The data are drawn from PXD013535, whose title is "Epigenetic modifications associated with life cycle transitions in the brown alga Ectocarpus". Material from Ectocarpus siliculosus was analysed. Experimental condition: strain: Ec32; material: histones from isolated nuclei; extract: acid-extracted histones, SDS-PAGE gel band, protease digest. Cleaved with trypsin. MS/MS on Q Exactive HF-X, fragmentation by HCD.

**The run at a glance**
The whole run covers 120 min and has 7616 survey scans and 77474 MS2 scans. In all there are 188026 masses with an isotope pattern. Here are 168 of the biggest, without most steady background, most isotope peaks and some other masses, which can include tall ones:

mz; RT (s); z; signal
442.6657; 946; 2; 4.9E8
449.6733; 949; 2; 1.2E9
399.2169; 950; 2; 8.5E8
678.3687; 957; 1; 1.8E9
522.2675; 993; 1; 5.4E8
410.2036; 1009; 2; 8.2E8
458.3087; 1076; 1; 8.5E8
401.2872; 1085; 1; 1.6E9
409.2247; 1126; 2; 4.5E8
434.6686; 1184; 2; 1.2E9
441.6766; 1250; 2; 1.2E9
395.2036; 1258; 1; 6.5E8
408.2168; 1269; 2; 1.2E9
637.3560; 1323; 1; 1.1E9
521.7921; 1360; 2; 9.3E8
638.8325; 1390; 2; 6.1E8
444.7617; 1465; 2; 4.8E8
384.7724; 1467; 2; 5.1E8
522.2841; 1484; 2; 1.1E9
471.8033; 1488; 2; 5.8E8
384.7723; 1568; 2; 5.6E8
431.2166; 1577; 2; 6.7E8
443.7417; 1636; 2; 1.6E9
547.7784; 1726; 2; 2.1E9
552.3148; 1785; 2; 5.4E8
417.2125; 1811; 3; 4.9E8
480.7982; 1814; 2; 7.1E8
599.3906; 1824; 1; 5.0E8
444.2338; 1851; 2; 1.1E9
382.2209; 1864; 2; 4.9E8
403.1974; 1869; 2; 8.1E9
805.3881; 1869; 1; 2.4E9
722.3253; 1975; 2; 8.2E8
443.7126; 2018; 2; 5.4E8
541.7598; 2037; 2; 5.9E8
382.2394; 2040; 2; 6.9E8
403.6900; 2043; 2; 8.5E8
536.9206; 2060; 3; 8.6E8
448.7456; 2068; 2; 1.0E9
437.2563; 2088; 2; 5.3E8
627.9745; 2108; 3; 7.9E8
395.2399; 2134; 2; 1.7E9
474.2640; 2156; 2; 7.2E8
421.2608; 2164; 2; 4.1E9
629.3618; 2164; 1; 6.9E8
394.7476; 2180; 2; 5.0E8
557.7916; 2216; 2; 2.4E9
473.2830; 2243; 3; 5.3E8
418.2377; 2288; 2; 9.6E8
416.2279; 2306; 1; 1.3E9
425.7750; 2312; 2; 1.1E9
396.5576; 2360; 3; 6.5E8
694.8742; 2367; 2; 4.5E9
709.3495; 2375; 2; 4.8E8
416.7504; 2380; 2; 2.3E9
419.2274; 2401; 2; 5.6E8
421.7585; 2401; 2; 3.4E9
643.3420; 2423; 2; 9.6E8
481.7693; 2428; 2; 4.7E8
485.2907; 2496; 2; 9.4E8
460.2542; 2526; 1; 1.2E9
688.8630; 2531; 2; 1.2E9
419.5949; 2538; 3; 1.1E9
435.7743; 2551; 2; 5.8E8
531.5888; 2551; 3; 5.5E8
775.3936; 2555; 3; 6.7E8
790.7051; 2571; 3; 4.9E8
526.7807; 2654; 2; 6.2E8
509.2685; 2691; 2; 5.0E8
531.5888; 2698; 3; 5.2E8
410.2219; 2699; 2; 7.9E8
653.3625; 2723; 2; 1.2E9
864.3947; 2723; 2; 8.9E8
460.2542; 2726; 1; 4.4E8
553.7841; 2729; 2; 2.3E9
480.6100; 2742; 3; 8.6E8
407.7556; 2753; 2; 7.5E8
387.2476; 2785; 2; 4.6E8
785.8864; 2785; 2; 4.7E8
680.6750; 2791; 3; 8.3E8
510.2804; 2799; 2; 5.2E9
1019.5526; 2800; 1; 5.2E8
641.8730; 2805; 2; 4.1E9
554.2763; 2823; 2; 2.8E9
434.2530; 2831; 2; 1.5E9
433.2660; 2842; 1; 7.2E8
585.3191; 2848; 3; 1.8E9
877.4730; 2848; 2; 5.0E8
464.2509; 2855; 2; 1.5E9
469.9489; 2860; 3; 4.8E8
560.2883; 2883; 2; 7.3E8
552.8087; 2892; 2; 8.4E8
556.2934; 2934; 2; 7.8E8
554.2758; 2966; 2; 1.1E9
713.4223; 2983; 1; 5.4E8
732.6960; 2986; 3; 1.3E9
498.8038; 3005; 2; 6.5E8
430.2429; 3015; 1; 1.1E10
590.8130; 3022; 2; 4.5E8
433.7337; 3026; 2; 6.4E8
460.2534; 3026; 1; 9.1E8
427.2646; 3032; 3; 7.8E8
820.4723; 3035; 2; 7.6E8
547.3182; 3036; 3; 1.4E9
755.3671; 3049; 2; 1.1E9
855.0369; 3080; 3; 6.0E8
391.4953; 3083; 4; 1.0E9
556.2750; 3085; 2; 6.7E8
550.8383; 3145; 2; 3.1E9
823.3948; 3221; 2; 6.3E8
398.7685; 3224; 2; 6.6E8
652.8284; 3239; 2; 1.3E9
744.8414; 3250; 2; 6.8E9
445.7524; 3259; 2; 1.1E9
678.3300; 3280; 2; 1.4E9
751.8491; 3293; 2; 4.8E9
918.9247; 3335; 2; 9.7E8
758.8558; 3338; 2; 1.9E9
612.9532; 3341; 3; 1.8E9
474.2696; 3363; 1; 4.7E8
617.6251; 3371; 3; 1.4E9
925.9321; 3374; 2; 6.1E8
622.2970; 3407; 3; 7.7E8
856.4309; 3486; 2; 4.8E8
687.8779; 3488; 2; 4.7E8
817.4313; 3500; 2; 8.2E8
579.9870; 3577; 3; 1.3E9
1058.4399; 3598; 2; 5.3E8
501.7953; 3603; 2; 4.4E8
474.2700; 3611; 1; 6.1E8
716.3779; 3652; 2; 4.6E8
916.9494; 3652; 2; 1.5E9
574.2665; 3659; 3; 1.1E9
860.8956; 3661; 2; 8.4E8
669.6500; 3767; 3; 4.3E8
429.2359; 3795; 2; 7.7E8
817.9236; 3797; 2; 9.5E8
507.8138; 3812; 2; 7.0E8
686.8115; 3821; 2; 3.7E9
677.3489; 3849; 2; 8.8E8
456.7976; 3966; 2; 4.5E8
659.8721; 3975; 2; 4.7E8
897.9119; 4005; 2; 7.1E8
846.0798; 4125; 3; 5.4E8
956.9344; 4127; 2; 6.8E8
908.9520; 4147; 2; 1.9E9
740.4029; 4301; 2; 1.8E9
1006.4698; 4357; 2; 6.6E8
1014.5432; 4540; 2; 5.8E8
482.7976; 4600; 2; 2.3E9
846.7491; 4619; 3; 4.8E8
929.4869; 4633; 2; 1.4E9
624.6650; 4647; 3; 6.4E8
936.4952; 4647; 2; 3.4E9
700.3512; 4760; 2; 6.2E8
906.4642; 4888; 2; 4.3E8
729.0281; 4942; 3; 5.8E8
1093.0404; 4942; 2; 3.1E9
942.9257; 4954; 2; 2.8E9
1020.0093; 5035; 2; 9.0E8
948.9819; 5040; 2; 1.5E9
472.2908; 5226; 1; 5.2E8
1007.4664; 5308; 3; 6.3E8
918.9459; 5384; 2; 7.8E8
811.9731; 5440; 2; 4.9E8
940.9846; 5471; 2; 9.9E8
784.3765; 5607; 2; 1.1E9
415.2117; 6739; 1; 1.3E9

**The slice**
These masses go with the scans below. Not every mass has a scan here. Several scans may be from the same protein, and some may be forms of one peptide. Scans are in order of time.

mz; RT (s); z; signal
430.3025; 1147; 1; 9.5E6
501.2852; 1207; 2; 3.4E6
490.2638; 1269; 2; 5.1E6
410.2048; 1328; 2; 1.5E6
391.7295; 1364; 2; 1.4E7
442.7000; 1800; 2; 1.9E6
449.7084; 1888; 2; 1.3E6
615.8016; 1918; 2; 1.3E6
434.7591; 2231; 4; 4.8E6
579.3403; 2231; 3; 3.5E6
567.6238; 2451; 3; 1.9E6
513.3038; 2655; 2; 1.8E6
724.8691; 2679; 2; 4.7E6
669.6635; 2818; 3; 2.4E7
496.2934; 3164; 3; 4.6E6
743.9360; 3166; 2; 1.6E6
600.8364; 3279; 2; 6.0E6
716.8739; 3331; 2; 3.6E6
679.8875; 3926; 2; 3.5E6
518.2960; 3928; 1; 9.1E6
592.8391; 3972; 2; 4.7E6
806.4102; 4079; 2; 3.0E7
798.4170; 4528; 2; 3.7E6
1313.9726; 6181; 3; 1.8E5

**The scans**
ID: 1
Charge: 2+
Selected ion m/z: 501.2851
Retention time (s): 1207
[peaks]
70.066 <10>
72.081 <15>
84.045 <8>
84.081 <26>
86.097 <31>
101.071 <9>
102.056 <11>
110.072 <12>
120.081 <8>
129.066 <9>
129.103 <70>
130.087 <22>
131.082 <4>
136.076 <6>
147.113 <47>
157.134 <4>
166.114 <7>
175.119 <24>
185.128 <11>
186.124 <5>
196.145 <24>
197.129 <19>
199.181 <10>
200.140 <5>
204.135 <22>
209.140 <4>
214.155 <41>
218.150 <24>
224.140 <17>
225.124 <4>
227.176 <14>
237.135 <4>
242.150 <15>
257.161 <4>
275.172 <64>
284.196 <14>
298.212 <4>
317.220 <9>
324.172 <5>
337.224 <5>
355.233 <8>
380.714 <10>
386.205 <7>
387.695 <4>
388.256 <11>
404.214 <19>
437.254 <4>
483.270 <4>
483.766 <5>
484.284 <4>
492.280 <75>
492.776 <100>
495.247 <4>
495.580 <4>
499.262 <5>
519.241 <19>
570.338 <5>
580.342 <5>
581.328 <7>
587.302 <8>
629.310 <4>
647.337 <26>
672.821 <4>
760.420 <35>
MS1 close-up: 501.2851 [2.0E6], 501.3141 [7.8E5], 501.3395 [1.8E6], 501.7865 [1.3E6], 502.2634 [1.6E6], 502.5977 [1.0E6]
First choice: QIIKDEGAK
Match probability: 99%
Identified fragments: y1 147.113; y2 218.150; y3 275.172; y4 404.214; y5 519.241; y6 647.337; y6^2 324.172; y7 760.420; y7^2 380.714; y8^2 437.254; b2 242.150; b3 355.233; y1-H2O 129.103; y1-NH3 130.087; y2-H2O 200.140; y3-H2O 257.161; y4-H2O 386.205; b2-H2O 224.140; b2-NH3 225.124; b3-H2O 337.224; b5-H2O 580.342; b5-NH3 581.328; a1 101.071; a2 214.155; prec-H2O^2 492.280; prec-NH3^2 492.776; internal GA 129.066; internal II-CO 199.181; internal II 227.176; immonium E-H2O 84.045; immonium K-NH3 84.081; immonium L/I 86.097; immonium E 102.056

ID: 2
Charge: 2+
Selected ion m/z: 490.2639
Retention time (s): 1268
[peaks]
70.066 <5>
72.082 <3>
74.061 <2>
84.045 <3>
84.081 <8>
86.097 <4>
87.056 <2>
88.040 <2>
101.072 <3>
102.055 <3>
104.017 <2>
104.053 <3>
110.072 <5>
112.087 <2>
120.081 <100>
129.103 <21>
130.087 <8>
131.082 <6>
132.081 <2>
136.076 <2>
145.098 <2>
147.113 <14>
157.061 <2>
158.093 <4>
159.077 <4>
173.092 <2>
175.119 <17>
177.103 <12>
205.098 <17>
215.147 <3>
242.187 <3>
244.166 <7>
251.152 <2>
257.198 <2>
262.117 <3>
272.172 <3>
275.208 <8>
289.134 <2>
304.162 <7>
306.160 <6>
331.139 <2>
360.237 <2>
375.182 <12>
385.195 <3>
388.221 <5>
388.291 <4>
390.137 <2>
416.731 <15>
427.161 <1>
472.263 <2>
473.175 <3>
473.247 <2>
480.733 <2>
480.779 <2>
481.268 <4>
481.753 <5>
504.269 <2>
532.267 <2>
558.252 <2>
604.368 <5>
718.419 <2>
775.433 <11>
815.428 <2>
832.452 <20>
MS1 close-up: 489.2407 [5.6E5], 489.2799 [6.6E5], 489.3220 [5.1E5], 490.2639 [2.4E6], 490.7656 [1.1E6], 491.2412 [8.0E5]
First choice: FGGNSELKK
Match probability: 99%
Identified fragments: y1 147.113; y2 275.208; y3 388.291; y5 604.368; y7 775.433; y7^2 388.221; y8 832.452; y8^2 416.731; b2 205.098; b3 262.117; y1-H2O 129.103; y1-NH3 130.087; y2-H2O 257.198; y8-NH3 815.428; a2 177.103; prec-NH3^2 481.753; internal LK 242.187; immonium E-H2O 84.045; immonium K-NH3 84.081; immonium L/I 86.097; immonium N 87.056; immonium E 102.055; immonium F 120.081

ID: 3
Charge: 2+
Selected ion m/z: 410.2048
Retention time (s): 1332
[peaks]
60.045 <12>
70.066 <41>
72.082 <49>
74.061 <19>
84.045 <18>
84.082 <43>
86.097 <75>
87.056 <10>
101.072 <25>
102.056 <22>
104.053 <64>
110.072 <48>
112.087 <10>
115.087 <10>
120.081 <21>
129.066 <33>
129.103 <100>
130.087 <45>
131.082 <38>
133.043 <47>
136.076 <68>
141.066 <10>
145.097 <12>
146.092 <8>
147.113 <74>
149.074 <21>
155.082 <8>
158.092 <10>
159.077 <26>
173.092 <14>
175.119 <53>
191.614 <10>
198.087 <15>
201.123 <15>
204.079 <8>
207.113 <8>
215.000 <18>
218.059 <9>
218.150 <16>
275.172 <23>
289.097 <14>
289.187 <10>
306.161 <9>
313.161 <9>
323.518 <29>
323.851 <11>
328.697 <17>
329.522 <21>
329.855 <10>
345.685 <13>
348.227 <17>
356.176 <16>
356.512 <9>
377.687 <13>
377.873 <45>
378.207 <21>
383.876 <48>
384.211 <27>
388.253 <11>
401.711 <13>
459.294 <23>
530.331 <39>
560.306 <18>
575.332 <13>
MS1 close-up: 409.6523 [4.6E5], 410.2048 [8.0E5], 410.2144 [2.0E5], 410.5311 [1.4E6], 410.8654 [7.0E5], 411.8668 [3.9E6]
First choice: MQGVDAAK
Match probability: 98%
Identified fragments: y1 147.113; y2 218.150; y3 289.187; y6 560.306; y1-H2O 129.103; y1-NH3 130.087; y2-NH3 201.123; immonium V 72.082; immonium Q-NH3 84.045; immonium K-NH3 84.082; immonium Q 101.072; immonium M 104.053

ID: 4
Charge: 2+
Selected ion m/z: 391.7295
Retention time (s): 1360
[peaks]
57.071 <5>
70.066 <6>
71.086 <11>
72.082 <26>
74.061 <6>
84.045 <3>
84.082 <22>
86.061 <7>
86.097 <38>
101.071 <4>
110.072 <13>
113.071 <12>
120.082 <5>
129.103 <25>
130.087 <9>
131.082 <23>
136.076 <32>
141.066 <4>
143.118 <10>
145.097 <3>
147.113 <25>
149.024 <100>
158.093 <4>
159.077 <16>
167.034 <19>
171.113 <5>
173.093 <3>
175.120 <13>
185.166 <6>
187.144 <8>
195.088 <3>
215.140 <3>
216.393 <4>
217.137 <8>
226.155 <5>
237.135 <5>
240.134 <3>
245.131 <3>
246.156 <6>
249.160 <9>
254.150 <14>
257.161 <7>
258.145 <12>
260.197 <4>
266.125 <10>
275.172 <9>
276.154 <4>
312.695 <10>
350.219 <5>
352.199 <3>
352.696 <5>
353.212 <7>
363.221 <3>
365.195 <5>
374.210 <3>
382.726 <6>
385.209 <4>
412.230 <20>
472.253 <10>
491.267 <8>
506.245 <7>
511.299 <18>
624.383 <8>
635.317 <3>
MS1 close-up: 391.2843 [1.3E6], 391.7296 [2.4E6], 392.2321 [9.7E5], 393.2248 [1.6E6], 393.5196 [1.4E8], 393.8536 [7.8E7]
First choice: ASLNHLK
Match probability: 90%
Identified fragments: y1 147.113; y2 260.197; y4 511.299; y5 624.383; y5^2 312.695; b2 159.077; y1-H2O 129.103; y1-NH3 130.087; b2-H2O 141.066; b3-H2O 254.150; a2 131.082; prec-H2O^2 382.726; internal LNH 365.195; immonium K-NH3 84.082; immonium L/I 86.097; immonium H 110.072

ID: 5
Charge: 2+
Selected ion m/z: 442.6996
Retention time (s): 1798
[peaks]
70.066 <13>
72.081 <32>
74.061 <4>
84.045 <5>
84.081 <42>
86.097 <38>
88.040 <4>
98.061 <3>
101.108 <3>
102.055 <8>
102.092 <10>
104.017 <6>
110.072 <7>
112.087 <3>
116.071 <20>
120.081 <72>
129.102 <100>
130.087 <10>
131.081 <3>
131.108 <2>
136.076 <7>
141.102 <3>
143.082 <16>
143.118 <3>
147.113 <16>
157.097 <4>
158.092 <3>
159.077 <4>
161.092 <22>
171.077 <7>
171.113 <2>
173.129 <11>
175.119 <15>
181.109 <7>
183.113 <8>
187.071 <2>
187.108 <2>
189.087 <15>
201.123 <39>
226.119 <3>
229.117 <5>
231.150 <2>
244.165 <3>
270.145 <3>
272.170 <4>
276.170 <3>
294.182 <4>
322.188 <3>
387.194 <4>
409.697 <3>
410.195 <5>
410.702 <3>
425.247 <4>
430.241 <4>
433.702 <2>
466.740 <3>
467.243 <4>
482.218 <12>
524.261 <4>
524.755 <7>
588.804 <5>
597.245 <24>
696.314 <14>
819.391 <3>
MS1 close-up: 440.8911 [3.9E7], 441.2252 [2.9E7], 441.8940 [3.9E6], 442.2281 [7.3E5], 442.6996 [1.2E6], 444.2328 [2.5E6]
First choice: STVDC(cam)FR
Match probability: 99%
Identified fragments: y1 175.119; y2 322.188; y3 482.218; y4 597.245; y5 696.314; b2 189.087; y1-NH3 158.092; b2-H2O 171.077; b3-H2O 270.145; a2 161.092; immonium V 72.081; immonium T 74.061; immonium D 88.040; immonium R-NH3 112.087; immonium F 120.081

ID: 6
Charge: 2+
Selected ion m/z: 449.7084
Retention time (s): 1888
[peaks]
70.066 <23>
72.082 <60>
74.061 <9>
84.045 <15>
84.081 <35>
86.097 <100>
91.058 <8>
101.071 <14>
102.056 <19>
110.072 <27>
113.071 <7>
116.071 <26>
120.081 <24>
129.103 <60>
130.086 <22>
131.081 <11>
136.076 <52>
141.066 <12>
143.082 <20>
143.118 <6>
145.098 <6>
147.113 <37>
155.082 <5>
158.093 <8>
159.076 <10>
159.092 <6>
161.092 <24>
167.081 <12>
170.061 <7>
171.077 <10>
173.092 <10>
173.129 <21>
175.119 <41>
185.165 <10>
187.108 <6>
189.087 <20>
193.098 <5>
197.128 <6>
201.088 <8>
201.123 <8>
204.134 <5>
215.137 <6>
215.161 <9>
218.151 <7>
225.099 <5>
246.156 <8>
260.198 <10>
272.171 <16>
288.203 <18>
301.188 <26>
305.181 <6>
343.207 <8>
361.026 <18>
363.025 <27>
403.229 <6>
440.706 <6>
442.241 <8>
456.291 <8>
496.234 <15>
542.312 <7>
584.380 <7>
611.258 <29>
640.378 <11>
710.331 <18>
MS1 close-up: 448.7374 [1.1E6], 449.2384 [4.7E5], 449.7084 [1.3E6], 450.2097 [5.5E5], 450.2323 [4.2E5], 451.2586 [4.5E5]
Compared with scan 5, the neutral mass is about 14.02 Da heavier. Shared peaks include scan 5's b2 and y1. Shifted by that mass: scan 5's y3 to 496.234, y4 to 611.258, y5 to 710.331.
First choice: STVDC(pam)FR
Match probability: 65%
Identified fragments: y1 175.119; y3 496.234; y4 611.258; y5 710.331; b2 189.087; y1-NH3 158.093; b2-H2O 171.077; a2 161.092; prec-H2O^2 440.706; immonium V 72.082; immonium T 74.061; immonium F 120.081

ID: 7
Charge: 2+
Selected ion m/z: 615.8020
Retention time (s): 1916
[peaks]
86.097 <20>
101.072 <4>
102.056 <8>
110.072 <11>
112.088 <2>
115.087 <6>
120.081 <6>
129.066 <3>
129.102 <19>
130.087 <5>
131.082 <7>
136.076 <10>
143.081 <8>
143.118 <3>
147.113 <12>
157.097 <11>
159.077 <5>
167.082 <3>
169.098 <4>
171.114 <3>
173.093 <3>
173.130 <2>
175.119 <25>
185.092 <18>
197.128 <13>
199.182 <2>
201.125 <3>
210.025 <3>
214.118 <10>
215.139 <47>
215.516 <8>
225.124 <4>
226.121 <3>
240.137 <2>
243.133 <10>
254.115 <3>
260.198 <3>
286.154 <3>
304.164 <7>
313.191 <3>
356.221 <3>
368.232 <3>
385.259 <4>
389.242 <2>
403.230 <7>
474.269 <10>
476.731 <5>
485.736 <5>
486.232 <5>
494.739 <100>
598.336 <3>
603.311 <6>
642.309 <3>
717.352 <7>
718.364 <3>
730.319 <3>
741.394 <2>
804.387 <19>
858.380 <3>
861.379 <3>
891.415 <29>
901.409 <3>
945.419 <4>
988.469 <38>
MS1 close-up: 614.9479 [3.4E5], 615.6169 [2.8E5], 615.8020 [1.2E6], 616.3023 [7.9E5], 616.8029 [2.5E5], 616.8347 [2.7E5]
First choice: ELPSSNEAVER
Match probability: 99%
Identified fragments: y1 175.119; y2 304.164; y3 403.230; y4 474.269; y5 603.311; y6 717.352; y7 804.387; y8 891.415; y9 988.469; y9^2 494.739; b2 243.133; y2-H2O 286.154; y9-H2O^2 485.736; b2-H2O 225.124; a1 102.056; a2 215.139; internal AV-CO 143.118; internal PS-CO 157.097; internal PS-H2O 167.082; internal AV 171.114; internal PS 185.092; immonium L/I 86.097; immonium R-NH3 112.088

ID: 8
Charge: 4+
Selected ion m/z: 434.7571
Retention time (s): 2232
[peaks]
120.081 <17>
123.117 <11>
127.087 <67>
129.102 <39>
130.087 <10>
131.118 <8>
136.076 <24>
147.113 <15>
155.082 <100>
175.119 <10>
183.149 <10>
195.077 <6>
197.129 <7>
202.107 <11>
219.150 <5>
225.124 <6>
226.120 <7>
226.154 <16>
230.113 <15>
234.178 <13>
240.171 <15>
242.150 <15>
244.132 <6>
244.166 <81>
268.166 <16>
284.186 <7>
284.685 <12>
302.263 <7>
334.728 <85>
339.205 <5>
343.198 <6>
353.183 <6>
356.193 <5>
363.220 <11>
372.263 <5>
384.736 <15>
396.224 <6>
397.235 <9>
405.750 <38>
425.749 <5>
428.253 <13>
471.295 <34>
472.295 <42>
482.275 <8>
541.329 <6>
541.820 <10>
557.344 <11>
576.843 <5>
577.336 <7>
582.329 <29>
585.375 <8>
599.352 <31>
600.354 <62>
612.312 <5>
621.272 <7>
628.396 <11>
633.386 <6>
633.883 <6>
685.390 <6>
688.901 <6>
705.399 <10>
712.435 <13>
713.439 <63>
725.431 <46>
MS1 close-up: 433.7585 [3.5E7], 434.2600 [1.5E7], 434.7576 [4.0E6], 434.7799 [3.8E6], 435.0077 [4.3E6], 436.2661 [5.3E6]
First choice: TQLQLADKLPAGQKPK
Match probability: 99%
Identified fragments: y1 147.113; y2 244.166; y3 372.263; y5 557.344; y7 725.431; y7^2 363.220; y10^2 541.329; y11^2 576.843; y12^2 633.386; b2 230.113; b3 343.198; y1-H2O 129.102; y1-NH3 130.087; y2-H2O 226.154; y4-NH3^2 242.150; y13-NH3^2 688.901; y12^2 13C 633.883
Further peaks fit a co-eluting peptide: GPLQGGLPK (2+), giving b2 155.082; b3 268.166; b4 396.224; y5 471.295; y6 599.352; y7 712.435

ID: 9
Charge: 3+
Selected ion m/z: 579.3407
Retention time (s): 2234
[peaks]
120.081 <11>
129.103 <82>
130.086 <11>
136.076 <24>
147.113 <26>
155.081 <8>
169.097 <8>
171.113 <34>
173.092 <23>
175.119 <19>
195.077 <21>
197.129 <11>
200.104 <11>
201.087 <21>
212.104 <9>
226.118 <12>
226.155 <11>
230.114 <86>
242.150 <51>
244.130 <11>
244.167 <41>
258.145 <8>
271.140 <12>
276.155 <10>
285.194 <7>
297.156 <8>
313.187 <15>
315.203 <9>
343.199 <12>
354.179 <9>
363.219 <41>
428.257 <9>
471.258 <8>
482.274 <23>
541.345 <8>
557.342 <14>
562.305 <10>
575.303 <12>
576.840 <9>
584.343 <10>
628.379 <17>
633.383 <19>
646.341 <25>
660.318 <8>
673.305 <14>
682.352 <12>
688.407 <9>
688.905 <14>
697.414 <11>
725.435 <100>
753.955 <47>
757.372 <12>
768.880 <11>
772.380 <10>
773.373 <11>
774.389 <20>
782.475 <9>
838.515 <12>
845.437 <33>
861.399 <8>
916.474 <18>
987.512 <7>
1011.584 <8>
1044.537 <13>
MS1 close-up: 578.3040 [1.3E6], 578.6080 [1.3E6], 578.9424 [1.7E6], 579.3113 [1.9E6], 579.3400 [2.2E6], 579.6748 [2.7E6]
The same neutral mass as scan 8, at another charge and at about the same time. The peaks in common include that scan's b3, y1, y2, y5, y7, y7^2, y11^2 and y12^2.
First choice: TQLQLADKLPAGQKPK
Match probability: 99%
Identified fragments: y1 147.113; y2 244.167; y5 557.342; y6 628.379; y7 725.435; y7^2 363.219; y8 838.515; y11^2 576.840; y12^2 633.383; y13^2 697.414; y14^2 753.955; b2 230.114; b3 343.199; b4 471.258; b5 584.343; b9 1011.584; y1-H2O 129.103; y1-NH3 130.086; y2-H2O 226.155; y4-NH3^2 242.150; y13-H2O^2 688.407; y13-NH3^2 688.905; b2-H2O 212.104; a3 315.203; internal PA 169.097; internal PAG 226.118; internal DK 244.130; internal PAGQ 354.179; internal PAGQK 482.274
Further peaks fit a co-eluting peptide: LGAAAQAALDEK (2+), giving b2 171.113; y2 276.155; b4 313.187; y5 575.303; y6 646.341; y8 845.437; y9 916.474; y10 987.512; y11 1044.537

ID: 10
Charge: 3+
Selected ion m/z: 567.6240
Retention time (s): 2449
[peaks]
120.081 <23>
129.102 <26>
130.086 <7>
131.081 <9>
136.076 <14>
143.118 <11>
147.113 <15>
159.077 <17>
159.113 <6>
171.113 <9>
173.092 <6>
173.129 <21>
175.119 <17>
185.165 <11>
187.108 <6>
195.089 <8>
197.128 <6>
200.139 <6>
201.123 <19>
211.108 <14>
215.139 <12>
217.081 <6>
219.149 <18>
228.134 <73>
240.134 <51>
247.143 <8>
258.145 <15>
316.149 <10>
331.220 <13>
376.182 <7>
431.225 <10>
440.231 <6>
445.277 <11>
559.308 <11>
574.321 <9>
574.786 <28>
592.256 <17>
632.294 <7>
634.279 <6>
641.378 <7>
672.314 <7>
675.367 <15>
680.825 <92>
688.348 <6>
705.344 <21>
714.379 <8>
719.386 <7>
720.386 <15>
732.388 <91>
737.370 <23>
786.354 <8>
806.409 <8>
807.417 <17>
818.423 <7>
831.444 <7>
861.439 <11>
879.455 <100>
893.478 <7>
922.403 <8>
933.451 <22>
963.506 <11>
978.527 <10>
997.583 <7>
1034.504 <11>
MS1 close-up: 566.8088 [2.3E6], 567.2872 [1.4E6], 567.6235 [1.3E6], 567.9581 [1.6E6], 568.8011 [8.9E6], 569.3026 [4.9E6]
First choice: VQIPDSASNTELDRR
Match probability: 90%
Identified fragments: y1 175.119; y2 331.220; y10^2 574.786; y11^2 632.294; y12^2 680.825; y13^2 737.370; b2 228.134; y12-NH3^2 672.314; b2-NH3 211.108; a2 200.139

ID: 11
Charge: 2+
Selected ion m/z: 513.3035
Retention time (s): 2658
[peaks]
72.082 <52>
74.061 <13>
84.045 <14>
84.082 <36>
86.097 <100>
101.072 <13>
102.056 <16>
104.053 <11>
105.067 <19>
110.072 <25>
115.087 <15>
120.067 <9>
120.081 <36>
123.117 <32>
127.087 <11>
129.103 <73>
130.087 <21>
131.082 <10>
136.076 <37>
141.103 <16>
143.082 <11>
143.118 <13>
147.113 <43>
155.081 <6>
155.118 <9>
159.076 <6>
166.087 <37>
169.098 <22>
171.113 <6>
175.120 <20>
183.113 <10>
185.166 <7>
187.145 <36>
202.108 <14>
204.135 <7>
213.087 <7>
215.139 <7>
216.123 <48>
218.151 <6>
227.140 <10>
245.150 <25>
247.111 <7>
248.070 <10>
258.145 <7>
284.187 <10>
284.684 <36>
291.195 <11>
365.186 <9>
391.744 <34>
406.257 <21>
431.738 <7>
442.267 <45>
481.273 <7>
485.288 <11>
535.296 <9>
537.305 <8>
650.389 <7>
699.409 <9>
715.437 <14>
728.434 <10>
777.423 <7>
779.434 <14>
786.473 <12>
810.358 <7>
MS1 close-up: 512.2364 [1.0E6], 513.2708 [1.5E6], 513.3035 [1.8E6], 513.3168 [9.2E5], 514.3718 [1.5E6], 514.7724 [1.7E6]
First choice: AAPALEQVVK
Match probability: 90%
Identified fragments: y1 147.113; y6 715.437; y7 786.473; y8^2 442.267; b2 143.082; y1-H2O 129.103; y1-NH3 130.087; a2 115.087; immonium V 72.082; immonium E-H2O 84.045; immonium K-NH3 84.082; immonium L/I 86.097; immonium Q 101.072; immonium E 102.056

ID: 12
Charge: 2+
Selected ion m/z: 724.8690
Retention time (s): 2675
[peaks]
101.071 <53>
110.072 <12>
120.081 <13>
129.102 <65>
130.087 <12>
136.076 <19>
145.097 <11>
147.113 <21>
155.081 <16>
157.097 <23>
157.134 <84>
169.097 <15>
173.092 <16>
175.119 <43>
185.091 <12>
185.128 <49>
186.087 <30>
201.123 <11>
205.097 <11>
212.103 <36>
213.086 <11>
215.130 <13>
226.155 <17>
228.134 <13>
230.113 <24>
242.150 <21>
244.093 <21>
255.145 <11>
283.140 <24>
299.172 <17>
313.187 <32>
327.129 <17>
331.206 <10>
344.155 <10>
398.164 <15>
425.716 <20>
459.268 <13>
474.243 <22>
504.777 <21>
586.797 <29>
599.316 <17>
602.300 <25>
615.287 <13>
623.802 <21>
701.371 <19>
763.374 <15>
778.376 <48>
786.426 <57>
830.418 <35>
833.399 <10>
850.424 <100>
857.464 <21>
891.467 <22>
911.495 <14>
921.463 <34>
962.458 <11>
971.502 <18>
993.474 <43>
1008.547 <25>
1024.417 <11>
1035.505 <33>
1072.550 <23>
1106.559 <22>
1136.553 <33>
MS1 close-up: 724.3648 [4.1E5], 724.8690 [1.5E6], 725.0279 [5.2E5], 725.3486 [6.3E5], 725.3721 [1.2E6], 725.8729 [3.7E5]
First choice: AIQTNAPFM(ox)QGVR
Match probability: 99%
Identified fragments: y1 175.119; y3 331.206; y4 459.268; y7 850.424; y7^2 425.716; y8 921.463; y9 1035.505; y10 1136.553; b2 185.128; b3 313.187; b6 599.316; y7-CH4SO 786.426; y7-NH3 833.399; y8-CH4SO 857.464; y9-CH4SO 971.502; y10-CH4SO 1072.550; y11-H2O^2 623.802; a2 157.134; internal NAP 283.140; internal QTN 344.155; immonium Q 101.071; immonium F 120.081

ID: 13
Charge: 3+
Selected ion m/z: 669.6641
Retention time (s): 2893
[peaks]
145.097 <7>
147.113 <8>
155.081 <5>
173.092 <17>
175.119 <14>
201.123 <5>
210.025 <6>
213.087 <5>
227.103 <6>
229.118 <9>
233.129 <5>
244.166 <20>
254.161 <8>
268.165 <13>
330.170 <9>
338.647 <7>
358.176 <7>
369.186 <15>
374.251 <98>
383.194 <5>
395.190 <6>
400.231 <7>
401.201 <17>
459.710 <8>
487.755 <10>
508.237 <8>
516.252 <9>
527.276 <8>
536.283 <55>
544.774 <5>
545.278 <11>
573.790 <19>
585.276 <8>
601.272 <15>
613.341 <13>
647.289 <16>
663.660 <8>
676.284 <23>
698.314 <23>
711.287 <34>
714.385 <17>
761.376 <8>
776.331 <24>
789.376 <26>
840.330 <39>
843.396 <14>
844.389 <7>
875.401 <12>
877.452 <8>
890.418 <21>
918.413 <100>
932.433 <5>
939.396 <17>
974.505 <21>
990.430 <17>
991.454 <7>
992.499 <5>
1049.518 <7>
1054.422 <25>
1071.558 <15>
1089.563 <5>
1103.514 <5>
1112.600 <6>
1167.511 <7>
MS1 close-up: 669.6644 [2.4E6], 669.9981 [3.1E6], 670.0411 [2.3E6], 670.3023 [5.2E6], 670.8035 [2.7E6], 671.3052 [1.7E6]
First choice: not identified

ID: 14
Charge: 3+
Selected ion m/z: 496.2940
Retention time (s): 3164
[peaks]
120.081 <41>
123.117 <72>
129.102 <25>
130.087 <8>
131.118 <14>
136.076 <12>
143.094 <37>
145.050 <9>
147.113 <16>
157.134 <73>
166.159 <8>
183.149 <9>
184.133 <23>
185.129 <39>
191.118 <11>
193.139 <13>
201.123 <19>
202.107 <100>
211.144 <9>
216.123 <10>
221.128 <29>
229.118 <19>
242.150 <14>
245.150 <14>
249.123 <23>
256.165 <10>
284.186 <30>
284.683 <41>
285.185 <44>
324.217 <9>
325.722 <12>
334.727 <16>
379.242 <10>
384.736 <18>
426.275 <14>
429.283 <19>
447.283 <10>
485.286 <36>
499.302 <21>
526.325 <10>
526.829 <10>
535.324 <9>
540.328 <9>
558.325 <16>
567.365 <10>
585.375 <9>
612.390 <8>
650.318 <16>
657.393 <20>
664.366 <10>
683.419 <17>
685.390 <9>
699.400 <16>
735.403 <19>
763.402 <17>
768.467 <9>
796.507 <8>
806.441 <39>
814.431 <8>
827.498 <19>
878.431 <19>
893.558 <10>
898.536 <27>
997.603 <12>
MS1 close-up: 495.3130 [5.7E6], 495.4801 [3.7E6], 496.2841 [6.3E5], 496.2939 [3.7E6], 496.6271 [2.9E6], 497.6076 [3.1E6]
First choice: IQTFVAGIVEGPKK
Match probability: 99%
Identified fragments: y1 147.113; y4 429.283; y5 558.325; y6 657.393; y8 827.498; y9 898.536; y10 997.603; y10^2 499.302; b2 242.150; y1-H2O 129.102; y1-NH3 130.087; immonium F 120.081

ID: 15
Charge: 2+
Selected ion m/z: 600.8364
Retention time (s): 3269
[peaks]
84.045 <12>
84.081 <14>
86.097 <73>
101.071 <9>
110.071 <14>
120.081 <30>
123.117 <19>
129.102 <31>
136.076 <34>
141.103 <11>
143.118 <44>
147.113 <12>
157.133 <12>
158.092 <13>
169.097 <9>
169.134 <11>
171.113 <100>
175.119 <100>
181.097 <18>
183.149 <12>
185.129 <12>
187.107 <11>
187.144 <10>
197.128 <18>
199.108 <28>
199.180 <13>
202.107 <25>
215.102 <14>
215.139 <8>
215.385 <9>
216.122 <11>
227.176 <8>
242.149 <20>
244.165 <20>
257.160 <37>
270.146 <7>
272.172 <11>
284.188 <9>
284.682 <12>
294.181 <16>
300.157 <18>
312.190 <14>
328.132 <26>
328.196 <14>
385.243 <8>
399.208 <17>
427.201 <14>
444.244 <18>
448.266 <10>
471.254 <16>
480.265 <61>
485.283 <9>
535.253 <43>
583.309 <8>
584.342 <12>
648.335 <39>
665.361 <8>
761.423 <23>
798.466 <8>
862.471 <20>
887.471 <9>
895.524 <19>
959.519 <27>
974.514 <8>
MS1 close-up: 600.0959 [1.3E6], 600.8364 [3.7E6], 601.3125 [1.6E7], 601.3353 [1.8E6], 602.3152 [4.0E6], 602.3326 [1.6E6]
First choice: GLAPTLLGSM(ox)PK
Match probability: 99%
Identified fragments: y1 147.113; y2 244.165; y5 535.253; y6 648.335; y7 761.423; y8 862.471; y9 959.519; y9^2 480.265; b2 171.113; b3 242.149; y1-H2O 129.102; y6-CH4SO 584.342; y8-CH4SO 798.466; y9-CH4SO 895.524; y9-CH4SO^2 448.266; y9-H2O^2 471.254; a2 143.118; internal APT 270.146; internal PTL-H2O 294.181; internal PTL 312.190; internal TLLG 385.243; immonium K-NH3 84.081; immonium L/I 86.097

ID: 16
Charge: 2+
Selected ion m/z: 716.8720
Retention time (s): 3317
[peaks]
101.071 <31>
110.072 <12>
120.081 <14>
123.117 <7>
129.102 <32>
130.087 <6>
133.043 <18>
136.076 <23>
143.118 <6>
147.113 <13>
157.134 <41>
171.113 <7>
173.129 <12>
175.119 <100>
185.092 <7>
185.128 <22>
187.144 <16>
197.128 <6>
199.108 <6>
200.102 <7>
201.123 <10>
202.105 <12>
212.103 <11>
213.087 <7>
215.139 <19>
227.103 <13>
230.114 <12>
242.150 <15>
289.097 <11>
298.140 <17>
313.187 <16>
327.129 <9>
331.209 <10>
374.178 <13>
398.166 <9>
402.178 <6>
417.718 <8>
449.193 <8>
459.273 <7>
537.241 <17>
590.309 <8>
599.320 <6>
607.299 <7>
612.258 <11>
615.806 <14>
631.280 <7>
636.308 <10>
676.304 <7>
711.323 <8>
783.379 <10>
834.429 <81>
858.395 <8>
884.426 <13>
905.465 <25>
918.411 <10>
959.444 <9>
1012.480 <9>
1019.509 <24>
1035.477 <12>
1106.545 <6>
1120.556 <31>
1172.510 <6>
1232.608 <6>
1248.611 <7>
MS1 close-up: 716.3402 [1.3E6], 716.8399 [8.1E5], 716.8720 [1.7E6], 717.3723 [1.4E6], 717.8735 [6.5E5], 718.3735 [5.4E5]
Against scan 12, this peptide measures about 15.99 Da lighter. Recurring here: scan 12's b2, b3, b6, y1 and y3. Moved by the same mass, divided by the ion's charge: scan 12's y7 to 834.429, y7^2 to 417.718, y8 to 905.465, y9 to 1019.509, y10 to 1120.556.
First choice: AIQTNAPFMQGVR
Match probability: 99%
Identified fragments: y1 175.119; y3 331.209; y5 590.309; y7 834.429; y7^2 417.718; y8 905.465; y9 1019.509; y10 1120.556; y11 1248.611; b2 185.128; b3 313.187; b6 599.320; y11-H2O^2 615.806; a2 157.134; internal QT-H2O 212.103; internal QT 230.114; internal IQ 242.150; immonium Q 101.071; immonium F 120.081

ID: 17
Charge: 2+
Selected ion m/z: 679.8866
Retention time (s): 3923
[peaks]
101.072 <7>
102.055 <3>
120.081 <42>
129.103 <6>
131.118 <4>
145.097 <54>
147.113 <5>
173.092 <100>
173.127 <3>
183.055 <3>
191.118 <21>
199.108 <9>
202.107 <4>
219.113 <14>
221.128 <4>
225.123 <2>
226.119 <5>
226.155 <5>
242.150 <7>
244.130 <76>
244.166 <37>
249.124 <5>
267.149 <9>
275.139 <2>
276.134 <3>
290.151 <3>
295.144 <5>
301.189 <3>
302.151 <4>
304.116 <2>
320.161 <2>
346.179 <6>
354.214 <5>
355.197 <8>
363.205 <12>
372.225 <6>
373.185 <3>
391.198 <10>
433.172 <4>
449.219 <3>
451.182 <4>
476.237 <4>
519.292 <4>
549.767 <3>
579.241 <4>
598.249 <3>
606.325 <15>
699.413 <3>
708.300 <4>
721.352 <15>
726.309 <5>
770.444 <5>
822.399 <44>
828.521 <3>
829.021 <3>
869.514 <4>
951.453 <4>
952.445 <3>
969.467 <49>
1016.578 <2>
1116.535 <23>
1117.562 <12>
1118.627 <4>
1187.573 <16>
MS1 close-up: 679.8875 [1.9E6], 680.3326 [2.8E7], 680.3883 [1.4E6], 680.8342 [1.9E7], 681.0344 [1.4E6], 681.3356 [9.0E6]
Relative to scan 14, this peptide measures about 128.10 Da lighter. The peaks in common include that scan's b2 and y1. Shifted by that mass: that scan's y4 to 301.189 (y3 here), y8 to 699.413 (y7 here), y9 to 770.444 (y8 here), y10 to 869.514 (y9 here).
First choice: IQTFVAGIVEGPK
Match probability: 90%
Identified fragments: y1 147.113; y2 244.166; y3 301.189; y7 699.413; y8 770.444; y9 869.514; y10 1016.578; b2 242.150; y1-H2O 129.103; y2-H2O 226.155; b2-NH3 225.123; immonium Q 101.072; immonium E 102.055; immonium F 120.081
Further peaks fit a co-eluting peptide: TAAFFTDSFQPK (2+), giving b2 173.092; b3 244.130; y3 372.225; b4 391.198; y4 519.292; y5 606.325; y6 721.352; y7 822.399; y8 969.467; y9 1116.535; y10 1187.573

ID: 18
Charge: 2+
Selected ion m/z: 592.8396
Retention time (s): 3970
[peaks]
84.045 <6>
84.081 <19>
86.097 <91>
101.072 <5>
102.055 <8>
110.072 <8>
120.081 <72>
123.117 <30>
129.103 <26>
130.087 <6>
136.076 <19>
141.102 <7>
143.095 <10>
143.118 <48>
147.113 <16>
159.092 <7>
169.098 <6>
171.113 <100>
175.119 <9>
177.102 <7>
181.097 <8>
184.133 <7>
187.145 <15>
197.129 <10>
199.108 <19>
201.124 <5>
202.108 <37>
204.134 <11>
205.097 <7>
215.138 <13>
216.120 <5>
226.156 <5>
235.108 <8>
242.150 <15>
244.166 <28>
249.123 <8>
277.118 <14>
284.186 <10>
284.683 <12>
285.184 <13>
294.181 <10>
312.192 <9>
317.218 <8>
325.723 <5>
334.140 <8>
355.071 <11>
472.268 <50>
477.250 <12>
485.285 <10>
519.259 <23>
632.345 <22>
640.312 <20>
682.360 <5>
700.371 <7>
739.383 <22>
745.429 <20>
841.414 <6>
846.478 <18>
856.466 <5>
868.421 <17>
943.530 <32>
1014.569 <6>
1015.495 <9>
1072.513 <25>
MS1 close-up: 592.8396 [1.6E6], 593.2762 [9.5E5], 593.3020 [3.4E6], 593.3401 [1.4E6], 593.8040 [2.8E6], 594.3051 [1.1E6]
Compared with scan 15, the neutral mass is about 15.99 Da lighter. The peaks in common include scan 15's b2, b3, y1 and y2. Moved by the same mass: scan 15's y5 to 519.259, y6 to 632.345, y7 to 745.429, y8 to 846.478, y9 to 943.530.
First choice: GLAPTLLGSMPK
Match probability: 99%
Identified fragments: y1 147.113; y2 244.166; y5 519.259; y6 632.345; y7 745.429; y8 846.478; y9 943.530; y9^2 472.268; y10 1014.569; b2 171.113; b3 242.150; y1-H2O 129.103; y1-NH3 130.087; y2-H2O 226.156; a2 143.118; internal AP-CO 141.102; internal AP 169.098; internal PT-H2O 181.097; internal TL-CO 187.145; internal TL-H2O 197.129; internal PT 199.108; internal TL 215.138; internal PTL-H2O 294.181; internal PTL 312.192; immonium K-NH3 84.081; immonium L/I 86.097
Further peaks fit a co-eluting peptide: IGFEVYC(cam)IGK (2+), giving y2 204.134; y3 317.218; y4 477.250; y5 640.312; y6 739.383; y7 868.421; y8 1015.495; y9 1072.513

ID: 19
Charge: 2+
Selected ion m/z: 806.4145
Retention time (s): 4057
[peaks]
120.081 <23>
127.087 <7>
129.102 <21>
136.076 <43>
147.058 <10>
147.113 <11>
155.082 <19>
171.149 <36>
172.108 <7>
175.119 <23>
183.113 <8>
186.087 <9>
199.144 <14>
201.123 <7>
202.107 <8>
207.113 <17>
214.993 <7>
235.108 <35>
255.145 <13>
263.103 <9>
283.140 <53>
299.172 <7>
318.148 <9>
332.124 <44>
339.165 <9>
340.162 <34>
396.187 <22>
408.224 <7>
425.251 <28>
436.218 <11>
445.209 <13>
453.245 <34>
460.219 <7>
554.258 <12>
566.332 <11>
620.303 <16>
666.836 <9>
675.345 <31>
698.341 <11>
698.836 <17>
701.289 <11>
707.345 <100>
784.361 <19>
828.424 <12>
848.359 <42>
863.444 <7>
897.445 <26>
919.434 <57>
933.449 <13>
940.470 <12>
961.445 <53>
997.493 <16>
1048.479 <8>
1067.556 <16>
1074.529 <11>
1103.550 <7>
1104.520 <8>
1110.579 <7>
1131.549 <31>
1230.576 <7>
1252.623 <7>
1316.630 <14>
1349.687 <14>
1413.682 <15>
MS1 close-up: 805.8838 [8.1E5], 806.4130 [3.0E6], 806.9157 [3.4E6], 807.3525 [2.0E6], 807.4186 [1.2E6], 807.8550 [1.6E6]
First choice: VVPGQGIIFM(ox)SYER
Match probability: 99%
Identified fragments: y1 175.119; y4 554.258; y5 701.289; y6 848.359; y7 961.445; y8 1074.529; y9 1131.549; y11 1316.630; y12 1413.682; y12^2 707.345; b2 199.144; y6-CH4SO 784.361; y7-CH4SO 897.445; y9-CH4SO 1067.556; y12-CH4SO 1349.687; y12-CH4SO^2 675.345; y12-H2O^2 698.341; y12-NH3^2 698.836; a2 171.149; internal PGQ 283.140; internal QGI 299.172; internal PGQG 340.162; internal PGQGI 453.245; internal PGQGII 566.332; immonium F 120.081; immonium Y 136.076

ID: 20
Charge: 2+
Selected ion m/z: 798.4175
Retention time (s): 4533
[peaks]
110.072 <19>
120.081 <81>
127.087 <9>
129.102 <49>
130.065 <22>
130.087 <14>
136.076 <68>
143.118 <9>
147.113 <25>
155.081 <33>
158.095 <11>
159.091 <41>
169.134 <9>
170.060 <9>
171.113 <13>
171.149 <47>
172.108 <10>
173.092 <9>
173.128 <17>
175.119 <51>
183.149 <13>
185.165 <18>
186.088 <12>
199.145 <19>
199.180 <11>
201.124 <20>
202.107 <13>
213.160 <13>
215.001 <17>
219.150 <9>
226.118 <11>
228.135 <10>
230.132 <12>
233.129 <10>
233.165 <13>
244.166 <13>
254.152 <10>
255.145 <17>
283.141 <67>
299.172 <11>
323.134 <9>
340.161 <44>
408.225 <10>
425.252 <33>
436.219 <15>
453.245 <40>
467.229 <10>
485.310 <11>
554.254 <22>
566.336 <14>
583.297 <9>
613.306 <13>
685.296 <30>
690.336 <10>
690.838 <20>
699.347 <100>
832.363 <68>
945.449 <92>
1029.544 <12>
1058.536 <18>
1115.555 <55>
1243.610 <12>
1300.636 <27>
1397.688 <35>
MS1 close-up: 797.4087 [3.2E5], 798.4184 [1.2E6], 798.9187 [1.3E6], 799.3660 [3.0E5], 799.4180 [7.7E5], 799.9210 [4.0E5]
Compared with scan 19, the neutral mass is about 15.99 Da lighter. Shared peaks include scan 19's b2, y1 and y4. Moved by the same mass: scan 19's y5 to 685.296, y6 to 832.363, y7 to 945.449, y8 to 1058.536, y9 to 1115.555.
First choice: VVPGQGIIFMSYER
Match probability: 99%
Identified fragments: y1 175.119; y3 467.229; y4 554.254; y5 685.296; y6 832.363; y7 945.449; y8 1058.536; y9 1115.555; y10 1243.610; y11 1300.636; y12 1397.688; y12^2 699.347; b2 199.145; y1-NH3 158.095; y10-H2O^2 613.306; y12-H2O^2 690.336; y12-NH3^2 690.838; a2 171.149; internal PG-CO 127.087; internal GI-CO 143.118; internal PG 155.081; internal GI 171.113; internal GQ 186.088; internal VPG 254.152; internal PGQ 283.141; internal QGI 299.172; internal PGQG 340.161; internal PGQGI 453.245; immonium F 120.081; immonium Y 136.076

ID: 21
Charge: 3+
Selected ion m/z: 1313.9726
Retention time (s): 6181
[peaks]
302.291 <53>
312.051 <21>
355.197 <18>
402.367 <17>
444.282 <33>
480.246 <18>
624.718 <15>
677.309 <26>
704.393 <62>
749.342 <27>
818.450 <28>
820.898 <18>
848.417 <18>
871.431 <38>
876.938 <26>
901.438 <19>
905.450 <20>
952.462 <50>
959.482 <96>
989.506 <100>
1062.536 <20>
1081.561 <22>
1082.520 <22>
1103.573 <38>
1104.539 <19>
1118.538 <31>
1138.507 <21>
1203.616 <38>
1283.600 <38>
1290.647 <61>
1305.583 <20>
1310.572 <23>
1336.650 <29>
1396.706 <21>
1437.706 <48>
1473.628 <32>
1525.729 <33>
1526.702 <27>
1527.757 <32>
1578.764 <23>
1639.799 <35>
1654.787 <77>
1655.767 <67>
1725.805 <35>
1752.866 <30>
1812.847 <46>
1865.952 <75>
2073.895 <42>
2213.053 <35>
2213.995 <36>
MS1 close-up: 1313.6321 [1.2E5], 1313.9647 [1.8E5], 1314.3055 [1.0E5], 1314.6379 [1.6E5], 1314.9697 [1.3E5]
First choice: GIVSDDGARPLSDIENLLGGM(ox)SAGC(cam)FSTLGNNPFDVVK isolated at M+1
Match probability: 90%
Identified fragments: y6 704.393; y7 818.450; y9 989.506; y11 1203.616; y12 1290.647; y15 1654.787; y16 1725.805; y17 1812.847; b9 871.431; b11 1081.561; b13 1283.600; b14 1396.706; b15 1525.729; b16 1639.799; b17 1752.866; b17^2 876.938; b18 1865.952

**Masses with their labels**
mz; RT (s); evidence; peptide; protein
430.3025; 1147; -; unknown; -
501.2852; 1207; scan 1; QIIKDEGAK; Uncharacterized protein (D7G1Z4)
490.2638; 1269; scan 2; FGGNSELKK; Uncharacterized protein (D7G1Z4)
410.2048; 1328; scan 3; MQGVDAAK; Uncharacterized protein (D7G1Z4)
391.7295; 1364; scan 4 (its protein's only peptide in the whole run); ASLNHLK; Helicase (D8LP66) (rests on one peptide)
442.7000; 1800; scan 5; STVDC(cam)FR; Uncharacterized protein (D7G1Z4)
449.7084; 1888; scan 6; STVDC(pam)FR (uncertain); Uncharacterized protein (D7G1Z4), if the peptide is right
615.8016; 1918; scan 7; ELPSSNEAVER; RING-type domain-containing protein (D8LBB9)
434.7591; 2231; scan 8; TQLQLADKLPAGQKPK; Uncharacterized protein (D7G1Z4)
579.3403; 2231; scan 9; TQLQLADKLPAGQKPK; Uncharacterized protein (D7G1Z4)
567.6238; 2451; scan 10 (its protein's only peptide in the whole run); VQIPDSASNTELDRR; FYVE, RhoGEF and PH domain-containing protein (D8LGV1) (rests on one peptide)
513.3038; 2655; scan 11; AAPALEQVVK; RING-type domain-containing protein (D8LBB9)
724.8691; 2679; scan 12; AIQTNAPFM(ox)QGVR; Uncharacterized protein (D7G1Z4)
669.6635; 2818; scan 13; unknown; -
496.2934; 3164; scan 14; IQTFVAGIVEGPKK; Uncharacterized protein (D7G1Z4)
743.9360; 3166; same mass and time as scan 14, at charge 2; IQTFVAGIVEGPKK; Uncharacterized protein (D7G1Z4)
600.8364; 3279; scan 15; GLAPTLLGSM(ox)PK; Uncharacterized protein (D7G1Z4)
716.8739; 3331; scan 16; AIQTNAPFMQGVR; Uncharacterized protein (D7G1Z4)
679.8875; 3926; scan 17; IQTFVAGIVEGPK; Uncharacterized protein (D7G1Z4)
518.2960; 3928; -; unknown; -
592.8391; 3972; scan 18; GLAPTLLGSMPK; Uncharacterized protein (D7G1Z4)
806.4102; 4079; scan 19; VVPGQGIIFM(ox)SYER; Uncharacterized protein (D7G1Z4)
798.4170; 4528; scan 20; VVPGQGIIFMSYER; Uncharacterized protein (D7G1Z4)
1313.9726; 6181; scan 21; GIVSDDGARPLSDIENLLGGM(ox)SAGC(cam)FSTLGNNPFDVVK isolated at M+1; Uncharacterized protein (D7G1Z4)

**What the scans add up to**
- Scans 1, 2, 3, 5, 8, 9, 12, 14, 15, 16, 17, 18, 19, 20 and 21: 11 peptides of Uncharacterized protein (Esi_0046_0111, D7G1Z4). These scans cover residues 34-49, 72-83, 88-96, 137-149, 187-224, 227-234, 237-252 and 265-292 of its 292 residues. Scan 6 may belong here too.
- Scans 7 and 11: 2 peptides of RING-type domain-containing protein (Esi_0000_0366, D8LBB9). These scans cover residues 64-73 and 282-292 of its 315 residues.